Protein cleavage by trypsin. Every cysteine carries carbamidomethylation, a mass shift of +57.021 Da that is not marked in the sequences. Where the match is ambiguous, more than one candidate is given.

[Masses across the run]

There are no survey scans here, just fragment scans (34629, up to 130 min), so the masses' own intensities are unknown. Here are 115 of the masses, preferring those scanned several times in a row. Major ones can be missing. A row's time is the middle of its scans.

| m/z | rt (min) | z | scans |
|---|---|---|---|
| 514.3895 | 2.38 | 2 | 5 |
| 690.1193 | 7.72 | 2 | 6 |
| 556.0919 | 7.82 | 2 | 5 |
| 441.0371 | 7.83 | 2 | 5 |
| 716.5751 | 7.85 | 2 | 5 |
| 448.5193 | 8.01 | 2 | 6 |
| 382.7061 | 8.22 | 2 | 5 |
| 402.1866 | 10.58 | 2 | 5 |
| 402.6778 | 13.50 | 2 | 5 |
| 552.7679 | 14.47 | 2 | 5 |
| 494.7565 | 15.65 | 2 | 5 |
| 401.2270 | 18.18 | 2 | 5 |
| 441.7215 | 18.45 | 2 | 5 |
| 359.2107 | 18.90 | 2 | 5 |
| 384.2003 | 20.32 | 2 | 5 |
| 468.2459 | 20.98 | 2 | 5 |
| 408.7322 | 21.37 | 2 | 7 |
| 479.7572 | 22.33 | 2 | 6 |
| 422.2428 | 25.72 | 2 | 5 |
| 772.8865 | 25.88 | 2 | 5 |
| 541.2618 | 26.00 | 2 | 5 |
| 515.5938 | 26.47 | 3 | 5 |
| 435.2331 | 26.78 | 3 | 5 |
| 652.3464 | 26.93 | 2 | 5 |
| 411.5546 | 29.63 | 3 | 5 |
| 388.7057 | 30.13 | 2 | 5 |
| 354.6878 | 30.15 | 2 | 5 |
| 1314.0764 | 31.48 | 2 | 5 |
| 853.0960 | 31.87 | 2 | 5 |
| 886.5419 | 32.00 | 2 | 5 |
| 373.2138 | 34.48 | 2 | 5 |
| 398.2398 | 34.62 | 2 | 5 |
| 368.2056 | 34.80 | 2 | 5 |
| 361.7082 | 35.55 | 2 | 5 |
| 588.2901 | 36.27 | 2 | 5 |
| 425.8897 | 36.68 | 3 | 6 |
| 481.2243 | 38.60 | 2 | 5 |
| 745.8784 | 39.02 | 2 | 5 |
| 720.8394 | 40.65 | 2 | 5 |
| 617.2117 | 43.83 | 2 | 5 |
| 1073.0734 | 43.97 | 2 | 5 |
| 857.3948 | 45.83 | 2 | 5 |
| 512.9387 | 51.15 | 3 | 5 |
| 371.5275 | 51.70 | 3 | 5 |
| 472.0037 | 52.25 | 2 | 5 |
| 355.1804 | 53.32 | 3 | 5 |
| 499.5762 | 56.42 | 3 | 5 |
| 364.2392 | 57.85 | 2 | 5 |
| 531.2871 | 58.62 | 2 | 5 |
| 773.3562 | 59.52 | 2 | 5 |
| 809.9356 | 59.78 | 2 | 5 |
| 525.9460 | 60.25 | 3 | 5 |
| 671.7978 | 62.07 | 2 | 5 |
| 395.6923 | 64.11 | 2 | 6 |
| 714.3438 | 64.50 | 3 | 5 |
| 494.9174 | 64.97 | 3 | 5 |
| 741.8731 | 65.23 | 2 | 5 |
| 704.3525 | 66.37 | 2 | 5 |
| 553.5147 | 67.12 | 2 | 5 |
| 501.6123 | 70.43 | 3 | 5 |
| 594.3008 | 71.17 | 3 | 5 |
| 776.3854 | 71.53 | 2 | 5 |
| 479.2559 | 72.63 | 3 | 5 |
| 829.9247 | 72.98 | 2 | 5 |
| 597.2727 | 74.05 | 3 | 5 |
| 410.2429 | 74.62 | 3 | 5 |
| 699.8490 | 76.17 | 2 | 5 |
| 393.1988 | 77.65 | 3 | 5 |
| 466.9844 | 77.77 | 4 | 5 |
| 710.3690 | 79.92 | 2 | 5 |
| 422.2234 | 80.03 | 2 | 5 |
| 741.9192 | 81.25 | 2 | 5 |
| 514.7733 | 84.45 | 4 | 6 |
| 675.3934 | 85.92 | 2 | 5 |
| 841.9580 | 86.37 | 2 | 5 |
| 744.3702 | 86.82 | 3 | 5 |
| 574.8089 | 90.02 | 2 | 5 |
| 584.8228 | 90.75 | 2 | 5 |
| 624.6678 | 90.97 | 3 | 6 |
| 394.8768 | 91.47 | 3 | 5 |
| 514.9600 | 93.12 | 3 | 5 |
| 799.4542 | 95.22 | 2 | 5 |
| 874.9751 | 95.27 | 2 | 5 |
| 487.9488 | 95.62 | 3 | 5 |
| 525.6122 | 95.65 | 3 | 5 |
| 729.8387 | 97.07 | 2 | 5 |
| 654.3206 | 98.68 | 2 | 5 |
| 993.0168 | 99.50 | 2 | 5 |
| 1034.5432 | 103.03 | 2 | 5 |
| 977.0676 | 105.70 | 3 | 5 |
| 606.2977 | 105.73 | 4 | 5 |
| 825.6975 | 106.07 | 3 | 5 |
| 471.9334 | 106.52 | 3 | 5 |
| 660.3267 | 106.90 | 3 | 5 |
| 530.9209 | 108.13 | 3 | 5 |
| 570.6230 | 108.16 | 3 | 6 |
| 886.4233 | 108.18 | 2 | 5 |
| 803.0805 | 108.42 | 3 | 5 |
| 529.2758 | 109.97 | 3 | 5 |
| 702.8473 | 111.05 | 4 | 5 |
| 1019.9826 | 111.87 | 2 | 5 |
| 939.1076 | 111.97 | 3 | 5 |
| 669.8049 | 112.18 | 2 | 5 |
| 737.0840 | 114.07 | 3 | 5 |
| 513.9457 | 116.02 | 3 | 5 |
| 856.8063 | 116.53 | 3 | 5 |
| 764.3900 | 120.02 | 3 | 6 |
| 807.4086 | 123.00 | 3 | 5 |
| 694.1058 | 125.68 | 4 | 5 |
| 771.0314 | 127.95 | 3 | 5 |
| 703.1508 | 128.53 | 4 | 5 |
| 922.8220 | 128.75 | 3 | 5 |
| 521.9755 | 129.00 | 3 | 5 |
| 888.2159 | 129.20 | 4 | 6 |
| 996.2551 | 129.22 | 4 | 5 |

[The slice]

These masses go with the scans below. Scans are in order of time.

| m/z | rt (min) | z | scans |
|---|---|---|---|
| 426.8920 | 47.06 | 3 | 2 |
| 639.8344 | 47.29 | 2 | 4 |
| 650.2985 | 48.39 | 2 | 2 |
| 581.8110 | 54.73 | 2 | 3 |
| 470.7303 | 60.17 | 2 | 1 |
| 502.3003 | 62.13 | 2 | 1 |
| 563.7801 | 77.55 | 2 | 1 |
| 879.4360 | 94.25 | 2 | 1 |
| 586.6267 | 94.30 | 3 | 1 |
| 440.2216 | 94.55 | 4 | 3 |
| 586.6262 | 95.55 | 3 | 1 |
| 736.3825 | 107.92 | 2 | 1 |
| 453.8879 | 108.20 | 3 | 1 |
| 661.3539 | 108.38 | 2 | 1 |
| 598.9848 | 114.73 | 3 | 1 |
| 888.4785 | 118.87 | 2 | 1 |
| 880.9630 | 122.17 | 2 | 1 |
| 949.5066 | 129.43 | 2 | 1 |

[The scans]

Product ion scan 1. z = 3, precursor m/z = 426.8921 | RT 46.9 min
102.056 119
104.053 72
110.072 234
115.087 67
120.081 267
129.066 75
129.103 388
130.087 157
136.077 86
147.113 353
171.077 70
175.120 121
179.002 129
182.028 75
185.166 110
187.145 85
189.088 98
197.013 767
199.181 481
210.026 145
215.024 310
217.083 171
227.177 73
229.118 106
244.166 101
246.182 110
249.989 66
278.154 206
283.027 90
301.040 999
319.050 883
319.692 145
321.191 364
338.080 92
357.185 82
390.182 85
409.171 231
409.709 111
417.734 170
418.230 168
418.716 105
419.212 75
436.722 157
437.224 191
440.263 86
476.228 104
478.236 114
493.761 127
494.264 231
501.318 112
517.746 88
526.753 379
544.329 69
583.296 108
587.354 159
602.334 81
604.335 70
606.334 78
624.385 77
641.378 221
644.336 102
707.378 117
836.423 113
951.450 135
Putative peptide: IITDETKAEMK - 99%
Interpreted peaks:
102.056 119 immonium E
104.053 72 immonium M
110.072 234 n/a
115.087 67 n/a
120.081 267 n/a
129.066 75 n/a
129.103 388 y1-H2O
130.087 157 y1-NH3
136.077 86 n/a
147.113 353 y1
171.077 70 n/a
175.120 121 n/a
179.002 129 n/a
182.028 75 n/a
185.166 110 n/a
187.145 85 n/a
189.088 98 n/a
197.013 767 n/a
199.181 481 a2
210.026 145 n/a
215.024 310 n/a
217.083 171 n/a
227.177 73 b2
229.118 106 n/a
244.166 101 n/a
246.182 110 n/a
249.989 66 n/a
278.154 206 y2
283.027 90 n/a
301.040 999 n/a
319.050 883 n/a
319.692 145 n/a
321.191 364 n/a
338.080 92 n/a
357.185 82 n/a
390.182 85 n/a
409.171 231 n/a
409.709 111 y7-H2O++
417.734 170 n/a
418.230 168 n/a
418.716 105 y7++
419.212 75 n/a
436.722 157 n/a
437.224 191 n/a
440.263 86 n/a
476.228 104 y8++
478.236 114 y4
493.761 127 n/a
494.264 231 n/a
501.318 112 n/a
517.746 88 y9-H2O++
526.753 379 y9++
544.329 69 n/a
583.296 108 y10++
587.354 159 n/a
602.334 81 n/a
604.335 70 n/a
606.334 78 y5
624.385 77 n/a
641.378 221 n/a
644.336 102 n/a
707.378 117 y6
836.423 113 y7
951.450 135 y8

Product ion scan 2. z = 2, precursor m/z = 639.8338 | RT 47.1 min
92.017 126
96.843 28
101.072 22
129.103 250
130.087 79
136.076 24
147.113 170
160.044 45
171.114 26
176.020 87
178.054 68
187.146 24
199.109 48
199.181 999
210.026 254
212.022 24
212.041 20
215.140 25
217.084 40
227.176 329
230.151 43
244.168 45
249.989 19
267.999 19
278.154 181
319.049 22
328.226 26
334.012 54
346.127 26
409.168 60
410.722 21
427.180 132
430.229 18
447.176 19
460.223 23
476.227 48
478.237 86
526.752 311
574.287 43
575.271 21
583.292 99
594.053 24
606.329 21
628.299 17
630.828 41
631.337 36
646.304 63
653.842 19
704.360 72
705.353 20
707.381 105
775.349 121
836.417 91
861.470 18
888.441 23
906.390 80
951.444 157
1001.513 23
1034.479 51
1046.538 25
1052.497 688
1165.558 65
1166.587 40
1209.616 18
The same neutral mass as scan 1, in a different charge state and at about the same time. The peaks in common include scan 1's y4, y5, y6, y7, y8, y8++, y9++ and y10++.
Putative peptide: IITDETKAEMK - 98%
Interpreted peaks:
92.017 126 n/a
96.843 28 n/a
101.072 22 n/a
129.103 250 y1-H2O
130.087 79 y1-NH3
136.076 24 n/a
147.113 170 y1
160.044 45 n/a
171.114 26 n/a
176.020 87 n/a
178.054 68 n/a
187.146 24 int(IT-CO)
199.109 48 n/a
199.181 999 a2
210.026 254 n/a
212.022 24 n/a
212.041 20 n/a
215.140 25 int(IT)
217.084 40 int(TD)
227.176 329 b2
230.151 43 int(TK)
244.168 45 n/a
249.989 19 n/a
267.999 19 n/a
278.154 181 y2
319.049 22 n/a
328.226 26 b3
334.012 54 n/a
346.127 26 int(TDE)
409.168 60 n/a
410.722 21 n/a
427.180 132 n/a
430.229 18 int(ETKA)
447.176 19 int(TDET)
460.223 23 y4-H2O
476.227 48 y8++
478.237 86 y4
526.752 311 y9++
574.287 43 y10-H2O++
575.271 21 n/a
583.292 99 y10++
594.053 24 n/a
606.329 21 y5
628.299 17 n/a
630.828 41 prec-H2O++
631.337 36 n/a
646.304 63 n/a
653.842 19 n/a
704.360 72 n/a
705.353 20 n/a
707.381 105 y6
775.349 121 n/a
836.417 91 y7
861.470 18 n/a
888.441 23 n/a
906.390 80 n/a
951.444 157 y8
1001.513 23 b9
1034.479 51 y9-H2O
1046.538 25 n/a
1052.497 688 y9
1165.558 65 y10
1166.587 40 n/a
1209.616 18 n/a

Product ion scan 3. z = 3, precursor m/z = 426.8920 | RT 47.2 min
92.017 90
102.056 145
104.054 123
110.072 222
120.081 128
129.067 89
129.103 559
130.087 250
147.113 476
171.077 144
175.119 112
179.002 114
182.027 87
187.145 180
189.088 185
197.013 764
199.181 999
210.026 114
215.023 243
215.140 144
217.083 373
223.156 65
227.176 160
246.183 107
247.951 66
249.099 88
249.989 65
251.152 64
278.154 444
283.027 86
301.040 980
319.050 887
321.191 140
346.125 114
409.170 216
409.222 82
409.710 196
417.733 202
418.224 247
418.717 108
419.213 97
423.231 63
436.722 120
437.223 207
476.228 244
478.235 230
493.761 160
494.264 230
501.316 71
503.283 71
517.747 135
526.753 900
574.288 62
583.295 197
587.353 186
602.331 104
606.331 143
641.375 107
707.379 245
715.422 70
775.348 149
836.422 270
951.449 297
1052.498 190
Same precursor as scan 1 and at about the same time. Shared peaks include that scan's y5, y6, y7, y7++, y8, y8++, y9++ and y10++.
Putative peptide: IITDETKAEMK - 99%
Interpreted peaks:
92.017 90 n/a
102.056 145 immonium E
104.054 123 immonium M
110.072 222 n/a
120.081 128 n/a
129.067 89 n/a
129.103 559 y1-H2O
130.087 250 y1-NH3
147.113 476 y1
171.077 144 n/a
175.119 112 n/a
179.002 114 n/a
182.027 87 n/a
187.145 180 n/a
189.088 185 n/a
197.013 764 n/a
199.181 999 a2
210.026 114 n/a
215.023 243 n/a
215.140 144 n/a
217.083 373 n/a
223.156 65 n/a
227.176 160 b2
246.183 107 n/a
247.951 66 n/a
249.099 88 n/a
249.989 65 n/a
251.152 64 n/a
278.154 444 y2
283.027 86 n/a
301.040 980 n/a
319.050 887 n/a
321.191 140 n/a
346.125 114 int(TDE)
409.170 216 n/a
409.222 82 n/a
409.710 196 y7-H2O++
417.733 202 n/a
418.224 247 n/a
418.717 108 y7++
419.213 97 n/a
423.231 63 n/a
436.722 120 n/a
437.223 207 n/a
476.228 244 y8++
478.235 230 y4
493.761 160 n/a
494.264 230 n/a
501.316 71 n/a
503.283 71 n/a
517.747 135 y9-H2O++
526.753 900 y9++
574.288 62 y10-H2O++
583.295 197 y10++
587.353 186 n/a
602.331 104 n/a
606.331 143 y5
641.375 107 n/a
707.379 245 y6
715.422 70 n/a
775.348 149 n/a
836.422 270 y7
951.449 297 y8
1052.498 190 y9

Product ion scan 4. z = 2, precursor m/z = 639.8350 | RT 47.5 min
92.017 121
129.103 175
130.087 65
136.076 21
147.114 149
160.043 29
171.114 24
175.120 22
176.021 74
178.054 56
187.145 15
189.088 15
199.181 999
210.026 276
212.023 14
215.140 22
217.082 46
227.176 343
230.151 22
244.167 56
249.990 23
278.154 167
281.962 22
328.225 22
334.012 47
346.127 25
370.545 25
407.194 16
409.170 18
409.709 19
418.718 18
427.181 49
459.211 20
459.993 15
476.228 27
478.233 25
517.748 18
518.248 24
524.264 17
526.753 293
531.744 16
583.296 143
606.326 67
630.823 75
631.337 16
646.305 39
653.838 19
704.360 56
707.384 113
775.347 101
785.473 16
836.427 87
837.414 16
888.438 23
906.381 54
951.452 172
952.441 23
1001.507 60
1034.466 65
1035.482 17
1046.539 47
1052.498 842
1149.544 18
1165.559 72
Same neutral mass as scan 1, in a different charge state. Shared peaks include scan 1's y5, y6, y7, y7++, y8, y8++, y9++ and y10++.
Putative peptide: IITDETKAEMK - 99%
Interpreted peaks:
92.017 121 n/a
129.103 175 y1-H2O
130.087 65 y1-NH3
136.076 21 n/a
147.114 149 y1
160.043 29 n/a
171.114 24 n/a
175.120 22 n/a
176.021 74 n/a
178.054 56 n/a
187.145 15 int(IT-CO)
189.088 15 int(TD-CO)
199.181 999 a2
210.026 276 n/a
212.023 14 n/a
215.140 22 int(IT)
217.082 46 int(TD)
227.176 343 b2
230.151 22 int(TK)
244.167 56 n/a
249.990 23 n/a
278.154 167 y2
281.962 22 n/a
328.225 22 b3
334.012 47 n/a
346.127 25 int(TDE)
370.545 25 n/a
407.194 16 y3
409.170 18 n/a
409.709 19 y7-H2O++
418.718 18 y7++
427.181 49 n/a
459.211 20 int(ITDE)
459.993 15 n/a
476.228 27 y8++
478.233 25 y4
517.748 18 y9-H2O++
518.248 24 n/a
524.264 17 n/a
526.753 293 y9++
531.744 16 n/a
583.296 143 y10++
606.326 67 y5
630.823 75 prec-H2O++
631.337 16 n/a
646.305 39 n/a
653.838 19 n/a
704.360 56 n/a
707.384 113 y6
775.347 101 n/a
785.473 16 n/a
836.427 87 y7
837.414 16 n/a
888.438 23 n/a
906.381 54 n/a
951.452 172 y8
952.441 23 n/a
1001.507 60 b9
1034.466 65 n/a
1035.482 17 y9-NH3
1046.539 47 n/a
1052.498 842 y9
1149.544 18 n/a
1165.559 72 n/a

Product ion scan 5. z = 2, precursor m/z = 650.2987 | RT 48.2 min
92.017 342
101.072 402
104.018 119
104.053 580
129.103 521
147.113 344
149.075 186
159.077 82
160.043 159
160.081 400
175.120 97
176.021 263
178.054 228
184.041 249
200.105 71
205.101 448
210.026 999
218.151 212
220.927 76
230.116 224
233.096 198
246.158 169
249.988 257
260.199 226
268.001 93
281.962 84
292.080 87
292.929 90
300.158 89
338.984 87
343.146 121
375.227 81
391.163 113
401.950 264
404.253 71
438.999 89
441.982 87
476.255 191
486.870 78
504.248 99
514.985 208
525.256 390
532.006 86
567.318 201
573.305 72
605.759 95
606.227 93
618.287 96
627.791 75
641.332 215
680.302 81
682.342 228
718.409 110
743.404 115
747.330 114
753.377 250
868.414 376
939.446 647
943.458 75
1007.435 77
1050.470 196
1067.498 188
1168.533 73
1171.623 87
Putative peptide: MTQADADYSVAK - 99%
Interpreted peaks:
92.017 342 n/a
101.072 402 immonium Q
104.018 119 n/a
104.053 580 immonium M
129.103 521 y1-H2O
147.113 344 y1
149.075 186 n/a
159.077 82 n/a
160.043 159 n/a
160.081 400 n/a
175.120 97 n/a
176.021 263 n/a
178.054 228 n/a
184.041 249 n/a
200.105 71 n/a
205.101 448 a2
210.026 999 n/a
218.151 212 y2
220.927 76 n/a
230.116 224 n/a
233.096 198 b2
246.158 169 n/a
249.988 257 n/a
260.199 226 n/a
268.001 93 n/a
281.962 84 n/a
292.080 87 n/a
292.929 90 n/a
300.158 89 n/a
338.984 87 n/a
343.146 121 b3-H2O
375.227 81 n/a
391.163 113 n/a
401.950 264 n/a
404.253 71 y4
438.999 89 n/a
441.982 87 n/a
476.255 191 n/a
486.870 78 n/a
504.248 99 n/a
514.985 208 n/a
525.256 390 y10-H2O++
532.006 86 n/a
567.318 201 y5
573.305 72 n/a
605.759 95 n/a
606.227 93 n/a
618.287 96 n/a
627.791 75 n/a
641.332 215 n/a
680.302 81 n/a
682.342 228 y6
718.409 110 n/a
743.404 115 n/a
747.330 114 n/a
753.377 250 y7
868.414 376 y8
939.446 647 y9
943.458 75 n/a
1007.435 77 n/a
1050.470 196 y10-NH3
1067.498 188 y10
1168.533 73 y11
1171.623 87 n/a

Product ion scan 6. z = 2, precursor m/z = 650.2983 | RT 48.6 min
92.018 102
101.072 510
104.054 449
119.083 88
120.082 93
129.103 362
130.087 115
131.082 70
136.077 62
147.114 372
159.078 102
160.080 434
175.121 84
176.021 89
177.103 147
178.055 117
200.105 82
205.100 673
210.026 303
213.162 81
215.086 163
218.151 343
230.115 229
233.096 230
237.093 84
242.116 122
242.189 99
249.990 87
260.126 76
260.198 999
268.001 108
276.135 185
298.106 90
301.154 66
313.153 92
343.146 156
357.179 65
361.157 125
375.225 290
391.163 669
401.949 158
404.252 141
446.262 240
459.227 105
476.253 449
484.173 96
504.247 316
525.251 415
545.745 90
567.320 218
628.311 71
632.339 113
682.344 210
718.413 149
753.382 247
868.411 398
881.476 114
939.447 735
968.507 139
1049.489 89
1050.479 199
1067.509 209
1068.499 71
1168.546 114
Same precursor as scan 5 and at about the same time. Shared peaks include scan 5's y4, y5, y6, y7, y8, y9, y10 and y11.
Putative peptide: MTQADADYSVAK - 99%
Interpreted peaks:
92.018 102 n/a
101.072 510 immonium Q
104.054 449 immonium M
119.083 88 n/a
120.082 93 n/a
129.103 362 y1-H2O
130.087 115 y1-NH3
131.082 70 n/a
136.077 62 immonium Y
147.114 372 y1
159.078 102 n/a
160.080 434 n/a
175.121 84 n/a
176.021 89 n/a
177.103 147 n/a
178.055 117 n/a
200.105 82 int(QA)
205.100 673 a2
210.026 303 n/a
213.162 81 n/a
215.086 163 b2-H2O
218.151 343 y2
230.115 229 int(TQ)
233.096 230 b2
237.093 84 n/a
242.116 122 n/a
242.189 99 n/a
249.990 87 n/a
260.126 76 n/a
260.198 999 n/a
268.001 108 n/a
276.135 185 n/a
298.106 90 n/a
301.154 66 int(TQA)
313.153 92 n/a
343.146 156 b3-H2O
357.179 65 n/a
361.157 125 b3
375.225 290 n/a
391.163 669 n/a
401.949 158 n/a
404.252 141 y4
446.262 240 n/a
459.227 105 n/a
476.253 449 n/a
484.173 96 n/a
504.247 316 n/a
525.251 415 y10-H2O++
545.745 90 n/a
567.320 218 y5
628.311 71 n/a
632.339 113 n/a
682.344 210 y6
718.413 149 n/a
753.382 247 y7
868.411 398 y8
881.476 114 n/a
939.447 735 y9
968.507 139 n/a
1049.489 89 y10-H2O
1050.479 199 y10-NH3
1067.509 209 y10
1068.499 71 n/a
1168.546 114 y11

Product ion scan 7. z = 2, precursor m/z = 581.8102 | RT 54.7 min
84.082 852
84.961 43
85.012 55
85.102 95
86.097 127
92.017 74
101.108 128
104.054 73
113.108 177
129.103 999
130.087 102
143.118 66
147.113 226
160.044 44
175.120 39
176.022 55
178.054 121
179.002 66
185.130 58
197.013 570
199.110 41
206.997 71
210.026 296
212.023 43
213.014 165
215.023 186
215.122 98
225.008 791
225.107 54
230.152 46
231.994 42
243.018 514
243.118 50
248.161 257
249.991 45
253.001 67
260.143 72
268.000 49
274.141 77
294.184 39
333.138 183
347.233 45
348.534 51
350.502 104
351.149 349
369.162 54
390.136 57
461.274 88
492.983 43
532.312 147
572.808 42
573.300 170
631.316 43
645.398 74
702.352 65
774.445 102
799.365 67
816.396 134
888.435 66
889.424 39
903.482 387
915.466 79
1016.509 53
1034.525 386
Putative peptide: KMEEIANVTK - 99%
Interpreted peaks:
84.082 852 immonium K-NH3
84.961 43 n/a
85.012 55 n/a
85.102 95 n/a
86.097 127 immonium L/I
92.017 74 n/a
101.108 128 a1
104.054 73 immonium M
113.108 177 n/a
129.103 999 y1-H2O
130.087 102 y1-NH3
143.118 66 n/a
147.113 226 y1
160.044 44 n/a
175.120 39 n/a
176.022 55 n/a
178.054 121 n/a
179.002 66 n/a
185.130 58 n/a
197.013 570 n/a
199.110 41 n/a
206.997 71 n/a
210.026 296 n/a
212.023 43 n/a
213.014 165 n/a
215.023 186 n/a
215.122 98 n/a
225.008 791 n/a
225.107 54 n/a
230.152 46 y2-H2O
231.994 42 n/a
243.018 514 n/a
243.118 50 b2-NH3
248.161 257 y2
249.991 45 n/a
253.001 67 n/a
260.143 72 b2
268.000 49 n/a
274.141 77 n/a
294.184 39 n/a
333.138 183 n/a
347.233 45 y3
348.534 51 n/a
350.502 104 n/a
351.149 349 n/a
369.162 54 n/a
390.136 57 int(MEE)
461.274 88 y4
492.983 43 n/a
532.312 147 y5
572.808 42 prec-H2O++
573.300 170 prec-NH3++
631.316 43 b5
645.398 74 y6
702.352 65 b6
774.445 102 y7
799.365 67 b7-NH3
816.396 134 b7
888.435 66 n/a
889.424 39 n/a
903.482 387 y8
915.466 79 b8
1016.509 53 b9
1034.525 386 y9

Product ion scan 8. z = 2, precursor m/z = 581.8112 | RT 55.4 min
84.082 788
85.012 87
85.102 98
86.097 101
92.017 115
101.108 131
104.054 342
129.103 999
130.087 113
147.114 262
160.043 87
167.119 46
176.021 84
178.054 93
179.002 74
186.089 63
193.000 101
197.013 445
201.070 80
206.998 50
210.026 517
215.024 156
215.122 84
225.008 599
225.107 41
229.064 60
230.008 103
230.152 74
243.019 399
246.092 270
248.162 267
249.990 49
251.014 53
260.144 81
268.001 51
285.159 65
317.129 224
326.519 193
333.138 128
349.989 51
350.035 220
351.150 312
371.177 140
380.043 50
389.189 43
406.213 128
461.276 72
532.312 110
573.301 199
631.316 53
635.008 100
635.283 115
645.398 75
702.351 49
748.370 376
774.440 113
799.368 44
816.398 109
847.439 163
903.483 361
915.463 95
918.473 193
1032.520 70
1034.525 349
The same precursor as scan 7. Shared peaks include scan 7's y1, y2, y4, y5, y6, y7, y8 and y9.
Putative peptide: KMEEIANVTK - 99%
Interpreted peaks:
84.082 788 immonium K-NH3
85.012 87 n/a
85.102 98 n/a
86.097 101 immonium L/I
92.017 115 n/a
101.108 131 a1
104.054 342 immonium M
129.103 999 y1-H2O
130.087 113 y1-NH3
147.114 262 y1
160.043 87 n/a
167.119 46 n/a
176.021 84 n/a
178.054 93 n/a
179.002 74 n/a
186.089 63 n/a
193.000 101 n/a
197.013 445 n/a
201.070 80 n/a
206.998 50 n/a
210.026 517 n/a
215.024 156 n/a
215.122 84 n/a
225.008 599 n/a
225.107 41 n/a
229.064 60 n/a
230.008 103 n/a
230.152 74 y2-H2O
243.019 399 n/a
246.092 270 n/a
248.162 267 y2
249.990 49 n/a
251.014 53 n/a
260.144 81 b2
268.001 51 n/a
285.159 65 int(ANV)
317.129 224 n/a
326.519 193 n/a
333.138 128 n/a
349.989 51 n/a
350.035 220 n/a
351.150 312 n/a
371.177 140 b3-H2O
380.043 50 n/a
389.189 43 b3
406.213 128 n/a
461.276 72 y4
532.312 110 y5
573.301 199 prec-NH3++
631.316 53 b5
635.008 100 n/a
635.283 115 n/a
645.398 75 y6
702.351 49 b6
748.370 376 n/a
774.440 113 y7
799.368 44 b7-NH3
816.398 109 b7
847.439 163 n/a
903.483 361 y8
915.463 95 b8
918.473 193 n/a
1032.520 70 n/a
1034.525 349 y9
Probable second peptide in the scan: MNAVLNDGAMK, 2+, precursor 582.28. Ions: b2 246.092, b3 317.129, y4 406.213, y6 635.283, y7 748.370, y8 847.439, y9 918.473, y10 1032.520

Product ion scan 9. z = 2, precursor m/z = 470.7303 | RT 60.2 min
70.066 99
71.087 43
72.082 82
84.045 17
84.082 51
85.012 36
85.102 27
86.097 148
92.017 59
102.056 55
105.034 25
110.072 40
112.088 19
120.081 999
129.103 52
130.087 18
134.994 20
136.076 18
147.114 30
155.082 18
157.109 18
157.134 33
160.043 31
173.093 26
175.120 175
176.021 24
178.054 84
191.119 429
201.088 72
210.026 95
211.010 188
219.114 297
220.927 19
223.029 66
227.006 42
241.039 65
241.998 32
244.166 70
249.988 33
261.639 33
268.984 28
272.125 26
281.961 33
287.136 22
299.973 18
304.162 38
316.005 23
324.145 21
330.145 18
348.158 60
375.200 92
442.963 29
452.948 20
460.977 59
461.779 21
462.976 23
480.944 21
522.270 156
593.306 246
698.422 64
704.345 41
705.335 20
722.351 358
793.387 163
Putative peptide: FAEAFAER - 99%
Interpreted peaks:
70.066 99 n/a
71.087 43 n/a
72.082 82 n/a
84.045 17 immonium E-H2O
84.082 51 n/a
85.012 36 n/a
85.102 27 n/a
86.097 148 n/a
92.017 59 n/a
102.056 55 immonium E
105.034 25 n/a
110.072 40 n/a
112.088 19 immonium R-NH3
120.081 999 immonium F
129.103 52 n/a
130.087 18 n/a
134.994 20 n/a
136.076 18 n/a
147.114 30 n/a
155.082 18 n/a
157.109 18 y1-H2O
157.134 33 n/a
160.043 31 n/a
173.093 26 int(AE-CO)
175.120 175 y1
176.021 24 n/a
178.054 84 n/a
191.119 429 a2
201.088 72 int(AE)
210.026 95 n/a
211.010 188 n/a
219.114 297 b2
220.927 19 n/a
223.029 66 n/a
227.006 42 n/a
241.039 65 n/a
241.998 32 n/a
244.166 70 n/a
249.988 33 n/a
261.639 33 y4++
268.984 28 n/a
272.125 26 int(AEA)
281.961 33 n/a
287.136 22 y2-NH3
299.973 18 n/a
304.162 38 y2
316.005 23 n/a
324.145 21 n/a
330.145 18 b3-H2O
348.158 60 b3
375.200 92 y3
442.963 29 n/a
452.948 20 n/a
460.977 59 n/a
461.779 21 n/a
462.976 23 n/a
480.944 21 n/a
522.270 156 y4
593.306 246 y5
698.422 64 n/a
704.345 41 y6-H2O
705.335 20 n/a
722.351 358 y6
793.387 163 y7

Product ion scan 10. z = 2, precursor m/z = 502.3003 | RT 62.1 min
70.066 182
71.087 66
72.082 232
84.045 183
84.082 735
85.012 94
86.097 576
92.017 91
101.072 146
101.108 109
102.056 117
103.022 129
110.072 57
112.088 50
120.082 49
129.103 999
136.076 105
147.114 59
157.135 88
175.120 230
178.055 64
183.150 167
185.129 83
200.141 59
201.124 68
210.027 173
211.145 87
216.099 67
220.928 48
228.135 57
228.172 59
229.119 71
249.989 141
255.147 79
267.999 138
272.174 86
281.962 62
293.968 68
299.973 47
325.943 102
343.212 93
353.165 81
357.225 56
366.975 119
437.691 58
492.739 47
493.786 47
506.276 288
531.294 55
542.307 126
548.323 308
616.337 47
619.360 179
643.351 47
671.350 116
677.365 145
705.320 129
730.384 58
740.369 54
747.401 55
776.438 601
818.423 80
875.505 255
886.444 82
Putative peptide: KVVEPYIR - 99%
Interpreted peaks:
70.066 182 immonium P
71.087 66 n/a
72.082 232 immonium V
84.045 183 immonium E-H2O
84.082 735 immonium K-NH3
85.012 94 n/a
86.097 576 immonium L/I
92.017 91 n/a
101.072 146 n/a
101.108 109 a1
102.056 117 immonium E
103.022 129 n/a
110.072 57 n/a
112.088 50 immonium R-NH3
120.082 49 n/a
129.103 999 n/a
136.076 105 immonium Y
147.114 59 n/a
157.135 88 n/a
175.120 230 y1
178.055 64 n/a
183.150 167 n/a
185.129 83 n/a
200.141 59 n/a
201.124 68 n/a
210.027 173 n/a
211.145 87 b2-NH3
216.099 67 n/a
220.928 48 n/a
228.135 57 n/a
228.172 59 b2
229.119 71 n/a
249.989 141 n/a
255.147 79 n/a
267.999 138 n/a
272.174 86 n/a
281.962 62 n/a
293.968 68 n/a
299.973 47 n/a
325.943 102 n/a
343.212 93 n/a
353.165 81 n/a
357.225 56 n/a
366.975 119 n/a
437.691 58 n/a
492.739 47 n/a
493.786 47 prec-NH3++
506.276 288 n/a
531.294 55 y4-NH3
542.307 126 n/a
548.323 308 y4
616.337 47 n/a
619.360 179 n/a
643.351 47 n/a
671.350 116 n/a
677.365 145 y5
705.320 129 n/a
730.384 58 n/a
740.369 54 n/a
747.401 55 n/a
776.438 601 y6
818.423 80 n/a
875.505 255 y7
886.444 82 n/a

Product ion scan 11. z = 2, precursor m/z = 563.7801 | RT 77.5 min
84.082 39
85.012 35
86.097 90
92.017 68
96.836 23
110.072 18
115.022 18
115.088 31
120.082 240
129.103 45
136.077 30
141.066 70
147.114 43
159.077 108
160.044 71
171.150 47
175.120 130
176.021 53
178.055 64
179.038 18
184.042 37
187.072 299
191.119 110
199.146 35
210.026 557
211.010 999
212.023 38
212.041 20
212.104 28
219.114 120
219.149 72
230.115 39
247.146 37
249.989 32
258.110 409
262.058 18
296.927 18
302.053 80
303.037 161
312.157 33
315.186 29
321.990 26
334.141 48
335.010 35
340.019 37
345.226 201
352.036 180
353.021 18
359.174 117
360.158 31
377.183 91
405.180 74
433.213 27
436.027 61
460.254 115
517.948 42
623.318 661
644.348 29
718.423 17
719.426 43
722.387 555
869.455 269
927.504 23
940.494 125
Putative peptide: ADAFVYDAVR - 99%
Interpreted peaks:
84.082 39 n/a
85.012 35 n/a
86.097 90 n/a
92.017 68 n/a
96.836 23 n/a
110.072 18 n/a
115.022 18 n/a
115.088 31 n/a
120.082 240 immonium F
129.103 45 n/a
136.077 30 immonium Y
141.066 70 n/a
147.114 43 n/a
159.077 108 a2
160.044 71 n/a
171.150 47 n/a
175.120 130 y1
176.021 53 n/a
178.055 64 n/a
179.038 18 n/a
184.042 37 n/a
187.072 299 b2
191.119 110 int(AF-CO)
199.146 35 n/a
210.026 557 n/a
211.010 999 n/a
212.023 38 n/a
212.041 20 n/a
212.104 28 n/a
219.114 120 int(AF)
219.149 72 int(FV-CO)
230.115 39 a3
247.146 37 int(FV)
249.989 32 n/a
258.110 409 b3
262.058 18 n/a
296.927 18 n/a
302.053 80 n/a
303.037 161 n/a
312.157 33 n/a
315.186 29 n/a
321.990 26 n/a
334.141 48 int(DAF)
335.010 35 n/a
340.019 37 n/a
345.226 201 y3
352.036 180 n/a
353.021 18 n/a
359.174 117 n/a
360.158 31 n/a
377.183 91 a4
405.180 74 b4
433.213 27 int(DAFV)
436.027 61 n/a
460.254 115 y4
517.948 42 n/a
623.318 661 y5
644.348 29 n/a
718.423 17 n/a
719.426 43 n/a
722.387 555 y6
869.455 269 y7
927.504 23 n/a
940.494 125 y8

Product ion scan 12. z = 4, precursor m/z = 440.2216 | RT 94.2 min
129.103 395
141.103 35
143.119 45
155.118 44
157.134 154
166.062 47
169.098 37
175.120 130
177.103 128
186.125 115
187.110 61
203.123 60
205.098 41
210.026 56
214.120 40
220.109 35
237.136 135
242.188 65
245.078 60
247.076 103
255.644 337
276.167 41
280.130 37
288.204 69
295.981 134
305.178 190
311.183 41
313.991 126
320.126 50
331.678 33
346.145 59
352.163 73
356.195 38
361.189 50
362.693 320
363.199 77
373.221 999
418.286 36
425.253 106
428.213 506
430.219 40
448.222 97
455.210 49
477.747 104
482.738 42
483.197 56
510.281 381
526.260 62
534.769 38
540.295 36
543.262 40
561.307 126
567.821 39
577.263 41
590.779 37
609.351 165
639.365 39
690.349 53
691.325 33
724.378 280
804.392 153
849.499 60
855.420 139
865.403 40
Putative peptide: LKGFDENVMDVHPTR - 99%
Interpreted peaks:
129.103 395 n/a
141.103 35 b3-H2O++
143.119 45 n/a
155.118 44 n/a
157.134 154 n/a
166.062 47 n/a
169.098 37 n/a
175.120 130 y1
177.103 128 int(GF-CO)
186.125 115 int(KG)
187.110 61 n/a
203.123 60 n/a
205.098 41 int(GF)
210.026 56 n/a
214.120 40 int(NV)
220.109 35 n/a
237.136 135 int(VH)
242.188 65 b2
245.078 60 int(DE)
247.076 103 int(MD)
255.644 337 y4++
276.167 41 y2
280.130 37 n/a
288.204 69 n/a
295.981 134 n/a
305.178 190 y5++
311.183 41 n/a
313.991 126 n/a
320.126 50 int(GFD)
331.678 33 n/a
346.145 59 int(VMD)
352.163 73 int(DVH)
356.195 38 y3-NH3
361.189 50 n/a
362.693 320 y6++
363.199 77 n/a
373.221 999 y3
418.286 36 n/a
425.253 106 n/a
428.213 506 y7++
430.219 40 n/a
448.222 97 int(KGFD)
455.210 49 n/a
477.747 104 y8++
482.738 42 n/a
483.197 56 n/a
510.281 381 y4
526.260 62 y9-NH3++
534.769 38 y9++
540.295 36 n/a
543.262 40 n/a
561.307 126 b5
567.821 39 n/a
577.263 41 n/a
590.779 37 y10-NH3++
609.351 165 y5
639.365 39 n/a
690.349 53 b6
691.325 33 n/a
724.378 280 y6
804.392 153 b7
849.499 60 n/a
855.420 139 y7
865.403 40 n/a

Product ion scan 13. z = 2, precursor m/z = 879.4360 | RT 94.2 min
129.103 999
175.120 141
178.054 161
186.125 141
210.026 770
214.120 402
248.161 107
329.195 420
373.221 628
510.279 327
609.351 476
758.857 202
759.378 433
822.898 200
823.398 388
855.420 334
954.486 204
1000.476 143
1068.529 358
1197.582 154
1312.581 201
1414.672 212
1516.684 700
Same neutral mass as scan 12, in a different charge state and at about the same time. Shared peaks include that scan's y1, y3, y4, y5 and y7.
Putative peptide: LKGFDENVMDVHPTR - 99%
Interpreted peaks:
129.103 999 n/a
175.120 141 y1
178.054 161 n/a
186.125 141 int(KG)
210.026 770 n/a
214.120 402 int(NV)
248.161 107 n/a
329.195 420 n/a
373.221 628 y3
510.279 327 y4
609.351 476 y5
758.857 202 y13++
759.378 433 n/a
822.898 200 y14++
823.398 388 y14++ iso1
855.420 334 y7
954.486 204 y8
1000.476 143 n/a
1068.529 358 y9
1197.582 154 y10
1312.581 201 y11
1414.672 212 n/a
1516.684 700 y13

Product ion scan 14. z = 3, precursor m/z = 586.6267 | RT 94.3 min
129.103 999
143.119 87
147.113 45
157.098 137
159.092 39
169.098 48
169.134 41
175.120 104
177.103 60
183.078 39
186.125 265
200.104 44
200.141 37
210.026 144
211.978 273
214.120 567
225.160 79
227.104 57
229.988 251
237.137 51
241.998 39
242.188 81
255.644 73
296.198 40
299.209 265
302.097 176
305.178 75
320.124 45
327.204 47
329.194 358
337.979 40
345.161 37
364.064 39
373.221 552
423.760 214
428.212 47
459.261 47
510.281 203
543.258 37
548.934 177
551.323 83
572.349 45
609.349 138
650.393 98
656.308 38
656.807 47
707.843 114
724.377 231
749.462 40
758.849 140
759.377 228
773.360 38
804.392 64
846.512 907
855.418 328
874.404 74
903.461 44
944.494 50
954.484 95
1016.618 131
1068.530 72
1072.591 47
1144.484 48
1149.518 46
Same neutral mass as scan 13, in a different charge state and at about the same time. The peaks in common include that scan's y1, y3, y4, y5, y7, y8, y9 and y13++.
Putative peptide: LKGFDENVMDVHPTR - 99%
Interpreted peaks:
129.103 999 n/a
143.119 87 n/a
147.113 45 n/a
157.098 137 n/a
159.092 39 n/a
169.098 48 n/a
169.134 41 n/a
175.120 104 y1
177.103 60 n/a
183.078 39 n/a
186.125 265 n/a
200.104 44 n/a
200.141 37 n/a
210.026 144 n/a
211.978 273 n/a
214.120 567 n/a
225.160 79 b2-NH3
227.104 57 n/a
229.988 251 n/a
237.137 51 n/a
241.998 39 n/a
242.188 81 b2
255.644 73 y4++
296.198 40 n/a
299.209 265 b3
302.097 176 n/a
305.178 75 y5++
320.124 45 int(GFD)
327.204 47 n/a
329.194 358 n/a
337.979 40 n/a
345.161 37 n/a
364.064 39 n/a
373.221 552 y3
423.760 214 n/a
428.212 47 y7++
459.261 47 n/a
510.281 203 y4
543.258 37 n/a
548.934 177 y14+++
551.323 83 n/a
572.349 45 n/a
609.349 138 y5
650.393 98 n/a
656.308 38 n/a
656.807 47 y11++
707.843 114 n/a
724.377 231 y6
749.462 40 n/a
758.849 140 y13++
759.377 228 n/a
773.360 38 n/a
804.392 64 b7
846.512 907 n/a
855.418 328 y7
874.404 74 n/a
903.461 44 b8
944.494 50 n/a
954.484 95 y8
1016.618 131 n/a
1068.530 72 y9
1072.591 47 n/a
1144.484 48 n/a
1149.518 46 n/a
Probable second peptide in the scan: NVMPEWKDPAFDPGR, 3+, precursor 586.95. Ions: b2 214.120, y3 329.194, b3 345.161, y7 759.377, y8 874.404

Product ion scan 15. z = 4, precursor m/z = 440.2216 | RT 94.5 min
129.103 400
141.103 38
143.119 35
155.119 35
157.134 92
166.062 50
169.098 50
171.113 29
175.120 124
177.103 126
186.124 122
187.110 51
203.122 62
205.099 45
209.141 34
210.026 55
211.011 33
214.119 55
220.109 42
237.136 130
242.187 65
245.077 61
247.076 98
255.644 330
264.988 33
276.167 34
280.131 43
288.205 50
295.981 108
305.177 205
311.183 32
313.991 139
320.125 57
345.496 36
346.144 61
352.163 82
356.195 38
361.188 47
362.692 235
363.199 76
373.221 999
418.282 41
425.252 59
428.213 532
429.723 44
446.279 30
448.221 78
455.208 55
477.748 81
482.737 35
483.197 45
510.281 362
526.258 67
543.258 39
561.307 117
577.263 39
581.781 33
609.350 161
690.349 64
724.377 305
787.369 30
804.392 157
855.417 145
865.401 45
The same precursor as scan 12 and at about the same time. The peaks in common include scan 12's y4++, y5, y5++, y6, y6++, y7, y7++ and y8++.
Putative peptide: LKGFDENVMDVHPTR - 99%
Interpreted peaks:
129.103 400 n/a
141.103 38 b3-H2O++
143.119 35 n/a
155.119 35 n/a
157.134 92 n/a
166.062 50 n/a
169.098 50 n/a
171.113 29 n/a
175.120 124 y1
177.103 126 int(GF-CO)
186.124 122 int(KG)
187.110 51 n/a
203.122 62 n/a
205.099 45 int(GF)
209.141 34 int(VH-CO)
210.026 55 n/a
211.011 33 n/a
214.119 55 int(NV)
220.109 42 n/a
237.136 130 int(VH)
242.187 65 b2
245.077 61 int(DE)
247.076 98 int(MD)
255.644 330 y4++
264.988 33 n/a
276.167 34 y2
280.131 43 n/a
288.205 50 n/a
295.981 108 n/a
305.177 205 y5++
311.183 32 n/a
313.991 139 n/a
320.125 57 int(GFD)
345.496 36 n/a
346.144 61 int(VMD)
352.163 82 int(DVH)
356.195 38 y3-NH3
361.188 47 n/a
362.692 235 y6++
363.199 76 n/a
373.221 999 y3
418.282 41 a4
425.252 59 n/a
428.213 532 y7++
429.723 44 n/a
446.279 30 b4
448.221 78 int(KGFD)
455.208 55 n/a
477.748 81 y8++
482.737 35 n/a
483.197 45 n/a
510.281 362 y4
526.258 67 y9-NH3++
543.258 39 n/a
561.307 117 b5
577.263 39 n/a
581.781 33 n/a
609.350 161 y5
690.349 64 b6
724.377 305 y6
787.369 30 b7-NH3
804.392 157 b7
855.417 145 y7
865.401 45 n/a

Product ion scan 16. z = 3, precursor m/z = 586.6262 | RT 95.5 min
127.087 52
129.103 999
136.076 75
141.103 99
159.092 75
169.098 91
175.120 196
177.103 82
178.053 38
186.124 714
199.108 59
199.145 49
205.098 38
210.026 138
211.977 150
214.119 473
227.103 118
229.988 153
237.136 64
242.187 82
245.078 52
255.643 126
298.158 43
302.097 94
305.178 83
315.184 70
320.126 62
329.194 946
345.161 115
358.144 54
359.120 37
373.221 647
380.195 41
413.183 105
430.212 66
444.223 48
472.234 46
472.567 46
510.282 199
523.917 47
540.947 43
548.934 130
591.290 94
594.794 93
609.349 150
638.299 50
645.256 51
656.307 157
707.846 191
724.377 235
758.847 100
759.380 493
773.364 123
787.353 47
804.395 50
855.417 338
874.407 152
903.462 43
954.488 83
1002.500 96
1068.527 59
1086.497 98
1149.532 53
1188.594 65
The same neutral mass as scan 12, at another charge. Recurring here: scan 12's y1, y3, y4, y4++, y5, y5++, y6 and y7.
Putative peptide: LKGFDENVMDVHPTR - 99%
Interpreted peaks:
127.087 52 n/a
129.103 999 n/a
136.076 75 n/a
141.103 99 b3-H2O++
159.092 75 n/a
169.098 91 n/a
175.120 196 y1
177.103 82 n/a
178.053 38 n/a
186.124 714 n/a
199.108 59 n/a
199.145 49 n/a
205.098 38 n/a
210.026 138 n/a
211.977 150 n/a
214.119 473 n/a
227.103 118 n/a
229.988 153 n/a
237.136 64 n/a
242.187 82 b2
245.078 52 n/a
255.643 126 y4++
298.158 43 n/a
302.097 94 n/a
305.178 83 y5++
315.184 70 n/a
320.126 62 int(GFD)
329.194 946 n/a
345.161 115 n/a
358.144 54 n/a
359.120 37 int(DEN)
373.221 647 y3
380.195 41 n/a
413.183 105 n/a
430.212 66 n/a
444.223 48 n/a
472.234 46 n/a
472.567 46 n/a
510.282 199 y4
523.917 47 n/a
540.947 43 n/a
548.934 130 y14+++
591.290 94 n/a
594.794 93 n/a
609.349 150 y5
638.299 50 n/a
645.256 51 n/a
656.307 157 n/a
707.846 191 n/a
724.377 235 y6
758.847 100 y13++
759.380 493 n/a
773.364 123 n/a
787.353 47 n/a
804.395 50 b7
855.417 338 y7
874.407 152 n/a
903.462 43 b8
954.488 83 y8
1002.500 96 n/a
1068.527 59 y9
1086.497 98 n/a
1149.532 53 b10
1188.594 65 n/a
Probable second peptide in the scan: NVMPEWKDPAFDPGR, 3+, precursor 586.95. Ions: b2 214.119, y3 329.194, b3 345.161, y4 444.223, y5 591.290, y7 759.380, y8 874.407, y9 1002.500

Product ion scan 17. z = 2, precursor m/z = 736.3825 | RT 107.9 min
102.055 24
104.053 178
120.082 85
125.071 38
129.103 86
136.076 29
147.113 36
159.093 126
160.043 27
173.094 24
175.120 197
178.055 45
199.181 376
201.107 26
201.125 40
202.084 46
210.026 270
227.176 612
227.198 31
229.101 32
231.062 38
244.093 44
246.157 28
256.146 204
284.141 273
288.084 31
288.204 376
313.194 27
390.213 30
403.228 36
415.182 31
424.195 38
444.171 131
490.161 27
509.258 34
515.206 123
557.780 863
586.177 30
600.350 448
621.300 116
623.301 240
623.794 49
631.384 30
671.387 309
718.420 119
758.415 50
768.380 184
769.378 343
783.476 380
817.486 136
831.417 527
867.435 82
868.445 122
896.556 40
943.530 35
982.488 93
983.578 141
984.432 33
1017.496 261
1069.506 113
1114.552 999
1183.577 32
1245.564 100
Putative peptide: LLMPWCAPIGSAR - 99%
Interpreted peaks:
102.055 24 n/a
104.053 178 immonium M
120.082 85 n/a
125.071 38 n/a
129.103 86 n/a
136.076 29 n/a
147.113 36 n/a
159.093 126 immonium W
160.043 27 n/a
173.094 24 n/a
175.120 197 y1
178.055 45 n/a
199.181 376 a2
201.107 26 int(MP-CO)
201.125 40 n/a
202.084 46 n/a
210.026 270 n/a
227.176 612 b2
227.198 31 n/a
229.101 32 int(MP)
231.062 38 n/a
244.093 44 n/a
246.157 28 y2
256.146 204 int(PW-CO)
284.141 273 int(PW)
288.084 31 n/a
288.204 376 n/a
313.194 27 n/a
390.213 30 y4
403.228 36 n/a
415.182 31 int(MPW)
424.195 38 n/a
444.171 131 int(PWC)
490.161 27 n/a
509.258 34 y9++
515.206 123 int(PWCA)
557.780 863 y10++
586.177 30 n/a
600.350 448 y6
621.300 116 n/a
623.301 240 y11++
623.794 49 n/a
631.384 30 n/a
671.387 309 y7
718.420 119 n/a
758.415 50 n/a
768.380 184 n/a
769.378 343 n/a
783.476 380 n/a
817.486 136 n/a
831.417 527 y8
867.435 82 n/a
868.445 122 n/a
896.556 40 n/a
943.530 35 n/a
982.488 93 n/a
983.578 141 n/a
984.432 33 n/a
1017.496 261 y9
1069.506 113 n/a
1114.552 999 y10
1183.577 32 n/a
1245.564 100 n/a

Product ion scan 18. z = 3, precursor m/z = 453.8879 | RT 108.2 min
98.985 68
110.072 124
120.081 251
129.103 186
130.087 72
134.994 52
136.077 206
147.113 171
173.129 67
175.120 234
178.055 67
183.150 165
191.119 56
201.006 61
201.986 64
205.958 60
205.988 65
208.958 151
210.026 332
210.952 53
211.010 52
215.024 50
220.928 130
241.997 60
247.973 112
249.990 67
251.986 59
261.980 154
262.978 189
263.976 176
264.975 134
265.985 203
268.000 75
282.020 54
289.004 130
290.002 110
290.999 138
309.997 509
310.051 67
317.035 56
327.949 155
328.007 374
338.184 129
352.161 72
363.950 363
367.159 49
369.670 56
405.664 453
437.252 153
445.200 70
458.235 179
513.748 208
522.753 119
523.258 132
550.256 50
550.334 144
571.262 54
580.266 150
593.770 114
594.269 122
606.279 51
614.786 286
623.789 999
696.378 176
Putative peptide: ISDEIVDLVYR plus a calcium ion in place of two protons (+37.947 Da), site not determined - 90%
Interpreted peaks:
98.985 68 n/a
110.072 124 n/a
120.081 251 n/a
129.103 186 n/a
130.087 72 n/a
134.994 52 n/a
136.077 206 immonium Y
147.113 171 n/a
173.129 67 a2
175.120 234 y1
178.055 67 n/a
183.150 165 n/a
191.119 56 n/a
201.006 61 n/a
201.986 64 n/a
205.958 60 n/a
205.988 65 n/a
208.958 151 n/a
210.026 332 n/a
210.952 53 n/a
211.010 52 n/a
215.024 50 n/a
220.928 130 n/a
241.997 60 n/a
247.973 112 n/a
249.990 67 n/a
251.986 59 n/a
261.980 154 n/a
262.978 189 n/a
263.976 176 n/a
264.975 134 n/a
265.985 203 n/a
268.000 75 n/a
282.020 54 n/a
289.004 130 n/a
290.002 110 n/a
290.999 138 n/a
309.997 509 n/a
310.051 67 n/a
317.035 56 n/a
327.949 155 n/a
328.007 374 n/a
338.184 129 y2
352.161 72 y5++
363.950 363 n/a
367.159 49 n/a
369.670 56 n/a
405.664 453 n/a
437.252 153 y3
445.200 70 b4
458.235 179 y7++
513.748 208 y8-H2O++
522.753 119 y8++
523.258 132 y8++ iso1
550.256 50 n/a
550.334 144 y4
571.262 54 y9-H2O++
580.266 150 y9++
593.770 114 n/a
594.269 122 n/a
606.279 51 n/a
614.786 286 y10-H2O++
623.789 999 y10++
696.378 176 n/a

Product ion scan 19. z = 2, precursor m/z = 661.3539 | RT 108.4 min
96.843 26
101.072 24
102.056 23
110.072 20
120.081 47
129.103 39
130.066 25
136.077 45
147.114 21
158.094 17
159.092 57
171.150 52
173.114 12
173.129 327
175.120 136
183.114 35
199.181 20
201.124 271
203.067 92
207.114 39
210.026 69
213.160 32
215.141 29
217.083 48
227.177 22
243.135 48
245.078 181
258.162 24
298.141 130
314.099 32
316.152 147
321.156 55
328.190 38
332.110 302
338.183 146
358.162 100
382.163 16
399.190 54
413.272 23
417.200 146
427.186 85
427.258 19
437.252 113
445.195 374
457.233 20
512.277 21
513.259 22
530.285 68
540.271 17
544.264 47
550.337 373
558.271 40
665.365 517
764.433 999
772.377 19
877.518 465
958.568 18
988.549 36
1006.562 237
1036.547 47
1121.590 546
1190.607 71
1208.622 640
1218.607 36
Relative to scan 18, the neutral mass is about 37.95 Da lighter. Shared peaks include that scan's b4, y1, y2, y3 and y4.
Putative peptide: ISDEIVDLVYR - 99%
Interpreted peaks:
96.843 26 n/a
101.072 24 n/a
102.056 23 immonium E
110.072 20 n/a
120.081 47 n/a
129.103 39 n/a
130.066 25 n/a
136.077 45 immonium Y
147.114 21 n/a
158.094 17 y1-NH3
159.092 57 n/a
171.150 52 n/a
173.114 12 n/a
173.129 327 a2
175.120 136 y1
183.114 35 b2-H2O
199.181 20 n/a
201.124 271 b2
203.067 92 int(SD)
207.114 39 n/a
210.026 69 n/a
213.160 32 int(IV)
215.141 29 int(EI-CO)
217.083 48 int(DE-CO)
227.177 22 n/a
243.135 48 int(EI)
245.078 181 int(DE)
258.162 24 n/a
298.141 130 b3-H2O
314.099 32 int(SDE-H2O)
316.152 147 b3
321.156 55 y2-NH3
328.190 38 int(IVD)
332.110 302 int(SDE)
338.183 146 y2
358.162 100 int(DEI)
382.163 16 n/a
399.190 54 n/a
413.272 23 n/a
417.200 146 a4
427.186 85 b4-H2O
427.258 19 int(VDLV)
437.252 113 y3
445.195 374 b4
457.233 20 int(DEIV)
512.277 21 n/a
513.259 22 n/a
530.285 68 n/a
540.271 17 b5-H2O
544.264 47 n/a
550.337 373 y4
558.271 40 n/a
665.365 517 y5
764.433 999 y6
772.377 19 b7
877.518 465 y7
958.568 18 n/a
988.549 36 y8-H2O
1006.562 237 y8
1036.547 47 n/a
1121.590 546 y9
1190.607 71 y10-H2O
1208.622 640 y10
1218.607 36 n/a

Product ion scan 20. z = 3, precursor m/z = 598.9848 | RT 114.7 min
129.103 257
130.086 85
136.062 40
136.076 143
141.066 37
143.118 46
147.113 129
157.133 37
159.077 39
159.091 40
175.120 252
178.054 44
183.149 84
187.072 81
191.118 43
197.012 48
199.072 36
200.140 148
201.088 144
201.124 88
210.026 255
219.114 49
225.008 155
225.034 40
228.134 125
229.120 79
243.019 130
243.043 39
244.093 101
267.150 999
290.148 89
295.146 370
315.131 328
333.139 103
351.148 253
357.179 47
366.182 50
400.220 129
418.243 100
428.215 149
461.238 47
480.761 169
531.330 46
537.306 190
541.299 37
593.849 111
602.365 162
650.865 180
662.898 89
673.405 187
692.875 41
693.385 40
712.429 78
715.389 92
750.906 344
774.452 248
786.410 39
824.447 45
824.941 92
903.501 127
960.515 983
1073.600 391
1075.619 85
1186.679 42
Putative peptide: FFAENLLGETAALKDR - 99%
Interpreted peaks:
129.103 257 n/a
130.086 85 n/a
136.062 40 n/a
136.076 143 n/a
141.066 37 n/a
143.118 46 n/a
147.113 129 n/a
157.133 37 n/a
159.077 39 int(GE-CO)
159.091 40 n/a
175.120 252 y1
178.054 44 n/a
183.149 84 n/a
187.072 81 int(GE)
191.118 43 int(FA-CO)
197.012 48 n/a
199.072 36 n/a
200.140 148 int(NL-CO)
201.088 144 int(AE)
201.124 88 n/a
210.026 255 n/a
219.114 49 int(FA)
225.008 155 n/a
225.034 40 n/a
228.134 125 int(NL)
229.120 79 n/a
243.019 130 n/a
243.043 39 n/a
244.093 101 int(EN)
267.150 999 a2
290.148 89 y2
295.146 370 b2
315.131 328 int(AEN)
333.139 103 n/a
351.148 253 n/a
357.179 47 int(ENL)
366.182 50 b3
400.220 129 n/a
418.243 100 y3
428.215 149 int(AENL)
461.238 47 n/a
480.761 169 y9++
531.330 46 y4
537.306 190 y10++
541.299 37 n/a
593.849 111 y11++
602.365 162 y5
650.865 180 y12++
662.898 89 n/a
673.405 187 y6
692.875 41 n/a
693.385 40 n/a
712.429 78 n/a
715.389 92 y13++
750.906 344 y14++
774.452 248 y7
786.410 39 n/a
824.447 45 y15++
824.941 92 n/a
903.501 127 y8
960.515 983 y9
1073.600 391 y10
1075.619 85 n/a
1186.679 42 y11

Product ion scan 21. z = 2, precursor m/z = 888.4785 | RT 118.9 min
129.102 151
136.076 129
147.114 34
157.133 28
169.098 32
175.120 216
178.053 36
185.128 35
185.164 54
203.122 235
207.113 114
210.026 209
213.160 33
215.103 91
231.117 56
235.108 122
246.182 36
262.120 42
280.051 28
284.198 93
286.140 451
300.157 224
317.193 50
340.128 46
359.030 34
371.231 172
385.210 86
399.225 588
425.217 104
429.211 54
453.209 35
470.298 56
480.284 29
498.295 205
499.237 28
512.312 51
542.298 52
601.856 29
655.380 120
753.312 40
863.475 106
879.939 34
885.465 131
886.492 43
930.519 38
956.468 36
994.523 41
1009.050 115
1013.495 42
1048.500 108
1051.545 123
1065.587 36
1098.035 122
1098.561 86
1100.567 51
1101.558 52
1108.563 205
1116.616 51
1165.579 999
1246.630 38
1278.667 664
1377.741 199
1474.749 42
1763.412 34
Putative peptide: VDALVIGGGMANTFLAAR - 99%
Interpreted peaks:
129.102 151 n/a
136.076 129 n/a
147.114 34 n/a
157.133 28 int(AL-CO)
169.098 32 n/a
175.120 216 y1
178.053 36 n/a
185.128 35 int(AL)
185.164 54 int(LV-CO)
203.122 235 n/a
207.113 114 n/a
210.026 209 n/a
213.160 33 int(LV)
215.103 91 b2
231.117 56 n/a
235.108 122 n/a
246.182 36 n/a
262.120 42 n/a
280.051 28 n/a
284.198 93 int(ALV)
286.140 451 b3
300.157 224 int(DAL)
317.193 50 y3
340.128 46 n/a
359.030 34 n/a
371.231 172 a4
385.210 86 n/a
399.225 588 b4
425.217 104 n/a
429.211 54 n/a
453.209 35 n/a
470.298 56 a5
480.284 29 b5-H2O
498.295 205 b5
499.237 28 n/a
512.312 51 n/a
542.298 52 n/a
601.856 29 n/a
655.380 120 n/a
753.312 40 n/a
863.475 106 y8
879.939 34 n/a
885.465 131 n/a
886.492 43 n/a
930.519 38 n/a
956.468 36 n/a
994.523 41 y9
1009.050 115 n/a
1013.495 42 n/a
1048.500 108 n/a
1051.545 123 y10
1065.587 36 n/a
1098.035 122 n/a
1098.561 86 b12
1100.567 51 n/a
1101.558 52 n/a
1108.563 205 y11
1116.616 51 n/a
1165.579 999 y12
1246.630 38 n/a
1278.667 664 y13
1377.741 199 y14
1474.749 42 n/a
1763.412 34 n/a

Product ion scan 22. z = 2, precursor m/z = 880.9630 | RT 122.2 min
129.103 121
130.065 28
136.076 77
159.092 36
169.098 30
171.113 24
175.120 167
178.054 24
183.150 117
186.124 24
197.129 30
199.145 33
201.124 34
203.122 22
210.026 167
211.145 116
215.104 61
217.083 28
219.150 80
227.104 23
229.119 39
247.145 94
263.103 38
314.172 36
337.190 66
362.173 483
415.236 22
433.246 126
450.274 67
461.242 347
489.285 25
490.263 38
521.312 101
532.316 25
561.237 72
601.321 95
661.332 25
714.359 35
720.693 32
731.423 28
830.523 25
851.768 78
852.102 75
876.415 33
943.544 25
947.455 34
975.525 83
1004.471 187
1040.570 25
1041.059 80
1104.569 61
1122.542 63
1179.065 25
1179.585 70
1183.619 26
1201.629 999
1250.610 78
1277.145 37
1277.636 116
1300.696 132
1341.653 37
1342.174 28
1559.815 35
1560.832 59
Putative peptide: VDFVVPEGMALISIDR - 99%
Interpreted peaks:
129.103 121 n/a
130.065 28 n/a
136.076 77 n/a
159.092 36 n/a
169.098 30 n/a
171.113 24 n/a
175.120 167 y1
178.054 24 n/a
183.150 117 n/a
186.124 24 n/a
197.129 30 int(VP)
199.145 33 int(VV)
201.124 34 int(IS)
203.122 22 n/a
210.026 167 n/a
211.145 116 n/a
215.104 61 b2
217.083 28 n/a
219.150 80 int(FV-CO)
227.104 23 int(PE)
229.119 39 int(ID)
247.145 94 int(FV)
263.103 38 int(DF)
314.172 36 n/a
337.190 66 n/a
362.173 483 b3
415.236 22 n/a
433.246 126 a4
450.274 67 n/a
461.242 347 b4
489.285 25 n/a
490.263 38 y4
521.312 101 n/a
532.316 25 n/a
561.237 72 n/a
601.321 95 y11++
661.332 25 n/a
714.359 35 n/a
720.693 32 n/a
731.423 28 n/a
830.523 25 n/a
851.768 78 n/a
852.102 75 n/a
876.415 33 n/a
943.544 25 n/a
947.455 34 n/a
975.525 83 y9
1004.471 187 n/a
1040.570 25 n/a
1041.059 80 n/a
1104.569 61 y10
1122.542 63 n/a
1179.065 25 n/a
1179.585 70 n/a
1183.619 26 y11-H2O
1201.629 999 y11
1250.610 78 n/a
1277.145 37 n/a
1277.636 116 n/a
1300.696 132 y12
1341.653 37 n/a
1342.174 28 n/a
1559.815 35 n/a
1560.832 59 n/a

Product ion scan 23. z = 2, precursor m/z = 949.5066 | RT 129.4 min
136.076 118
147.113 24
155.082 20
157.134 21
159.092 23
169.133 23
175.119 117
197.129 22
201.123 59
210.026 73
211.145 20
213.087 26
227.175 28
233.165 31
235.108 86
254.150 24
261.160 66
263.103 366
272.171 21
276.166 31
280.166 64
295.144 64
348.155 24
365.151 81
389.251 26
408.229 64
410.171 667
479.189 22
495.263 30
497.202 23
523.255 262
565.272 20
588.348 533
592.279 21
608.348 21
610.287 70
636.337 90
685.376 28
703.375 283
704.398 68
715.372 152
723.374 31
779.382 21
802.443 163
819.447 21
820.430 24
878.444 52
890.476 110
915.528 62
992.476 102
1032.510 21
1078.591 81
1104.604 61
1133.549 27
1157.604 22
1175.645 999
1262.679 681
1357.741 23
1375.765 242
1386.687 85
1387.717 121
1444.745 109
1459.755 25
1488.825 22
Putative peptide: DFFLLSPYIVN(deam)GAAITR - 99%
Interpreted peaks:
136.076 118 immonium Y
147.113 24 n/a
155.082 20 n/a
157.134 21 n/a
159.092 23 n/a
169.133 23 n/a
175.119 117 y1
197.129 22 n/a
201.123 59 int(LS)
210.026 73 n/a
211.145 20 n/a
213.087 26 n/a
227.175 28 int(LL)
233.165 31 int(FL-CO)
235.108 86 a2
254.150 24 n/a
261.160 66 int(FL)
263.103 366 b2
272.171 21 n/a
276.166 31 y2
280.166 64 n/a
295.144 64 int(FF)
348.155 24 int(SPY)
365.151 81 n/a
389.251 26 y3
408.229 64 int(FFL)
410.171 667 b3
479.189 22 n/a
495.263 30 a4
497.202 23 n/a
523.255 262 b4
565.272 20 n/a
588.348 533 y6
592.279 21 n/a
608.348 21 a5
610.287 70 n/a
636.337 90 b5
685.376 28 n/a
703.375 283 y7
704.398 68 n/a
715.372 152 n/a
723.374 31 b6
779.382 21 n/a
802.443 163 y8
819.447 21 n/a
820.430 24 b7
878.444 52 n/a
890.476 110 n/a
915.528 62 y9
992.476 102 n/a
1032.510 21 n/a
1078.591 81 y10
1104.604 61 n/a
1133.549 27 n/a
1157.604 22 n/a
1175.645 999 y11
1262.679 681 y12
1357.741 23 y13-H2O
1375.765 242 y13
1386.687 85 n/a
1387.717 121 n/a
1444.745 109 n/a
1459.755 25 n/a
1488.825 22 n/a

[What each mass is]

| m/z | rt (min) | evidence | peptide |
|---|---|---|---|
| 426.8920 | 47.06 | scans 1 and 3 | IITDETKAEMK |
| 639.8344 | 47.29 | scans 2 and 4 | IITDETKAEMK |
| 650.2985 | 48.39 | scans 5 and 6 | MTQADADYSVAK |
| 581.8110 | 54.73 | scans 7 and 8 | KMEEIANVTK |
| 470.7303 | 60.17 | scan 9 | FAEAFAER |
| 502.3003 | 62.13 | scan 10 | KVVEPYIR |
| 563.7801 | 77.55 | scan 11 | ADAFVYDAVR |
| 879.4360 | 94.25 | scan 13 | LKGFDENVMDVHPTR |
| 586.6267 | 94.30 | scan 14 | LKGFDENVMDVHPTR |
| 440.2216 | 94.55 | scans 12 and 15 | LKGFDENVMDVHPTR |
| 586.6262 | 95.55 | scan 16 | LKGFDENVMDVHPTR |
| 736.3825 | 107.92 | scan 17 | LLMPWCAPIGSAR |
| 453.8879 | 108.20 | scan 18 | ISDEIVDLVYR plus a calcium ion in place of two protons (+37.947 Da), site not determined |
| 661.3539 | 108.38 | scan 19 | ISDEIVDLVYR |
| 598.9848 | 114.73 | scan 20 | FFAENLLGETAALKDR |
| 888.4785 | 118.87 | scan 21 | VDALVIGGGMANTFLAAR |
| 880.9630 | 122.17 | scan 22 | VDFVVPEGMALISIDR |
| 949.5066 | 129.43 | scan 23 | DFFLLSPYIVN(deam)GAAITR |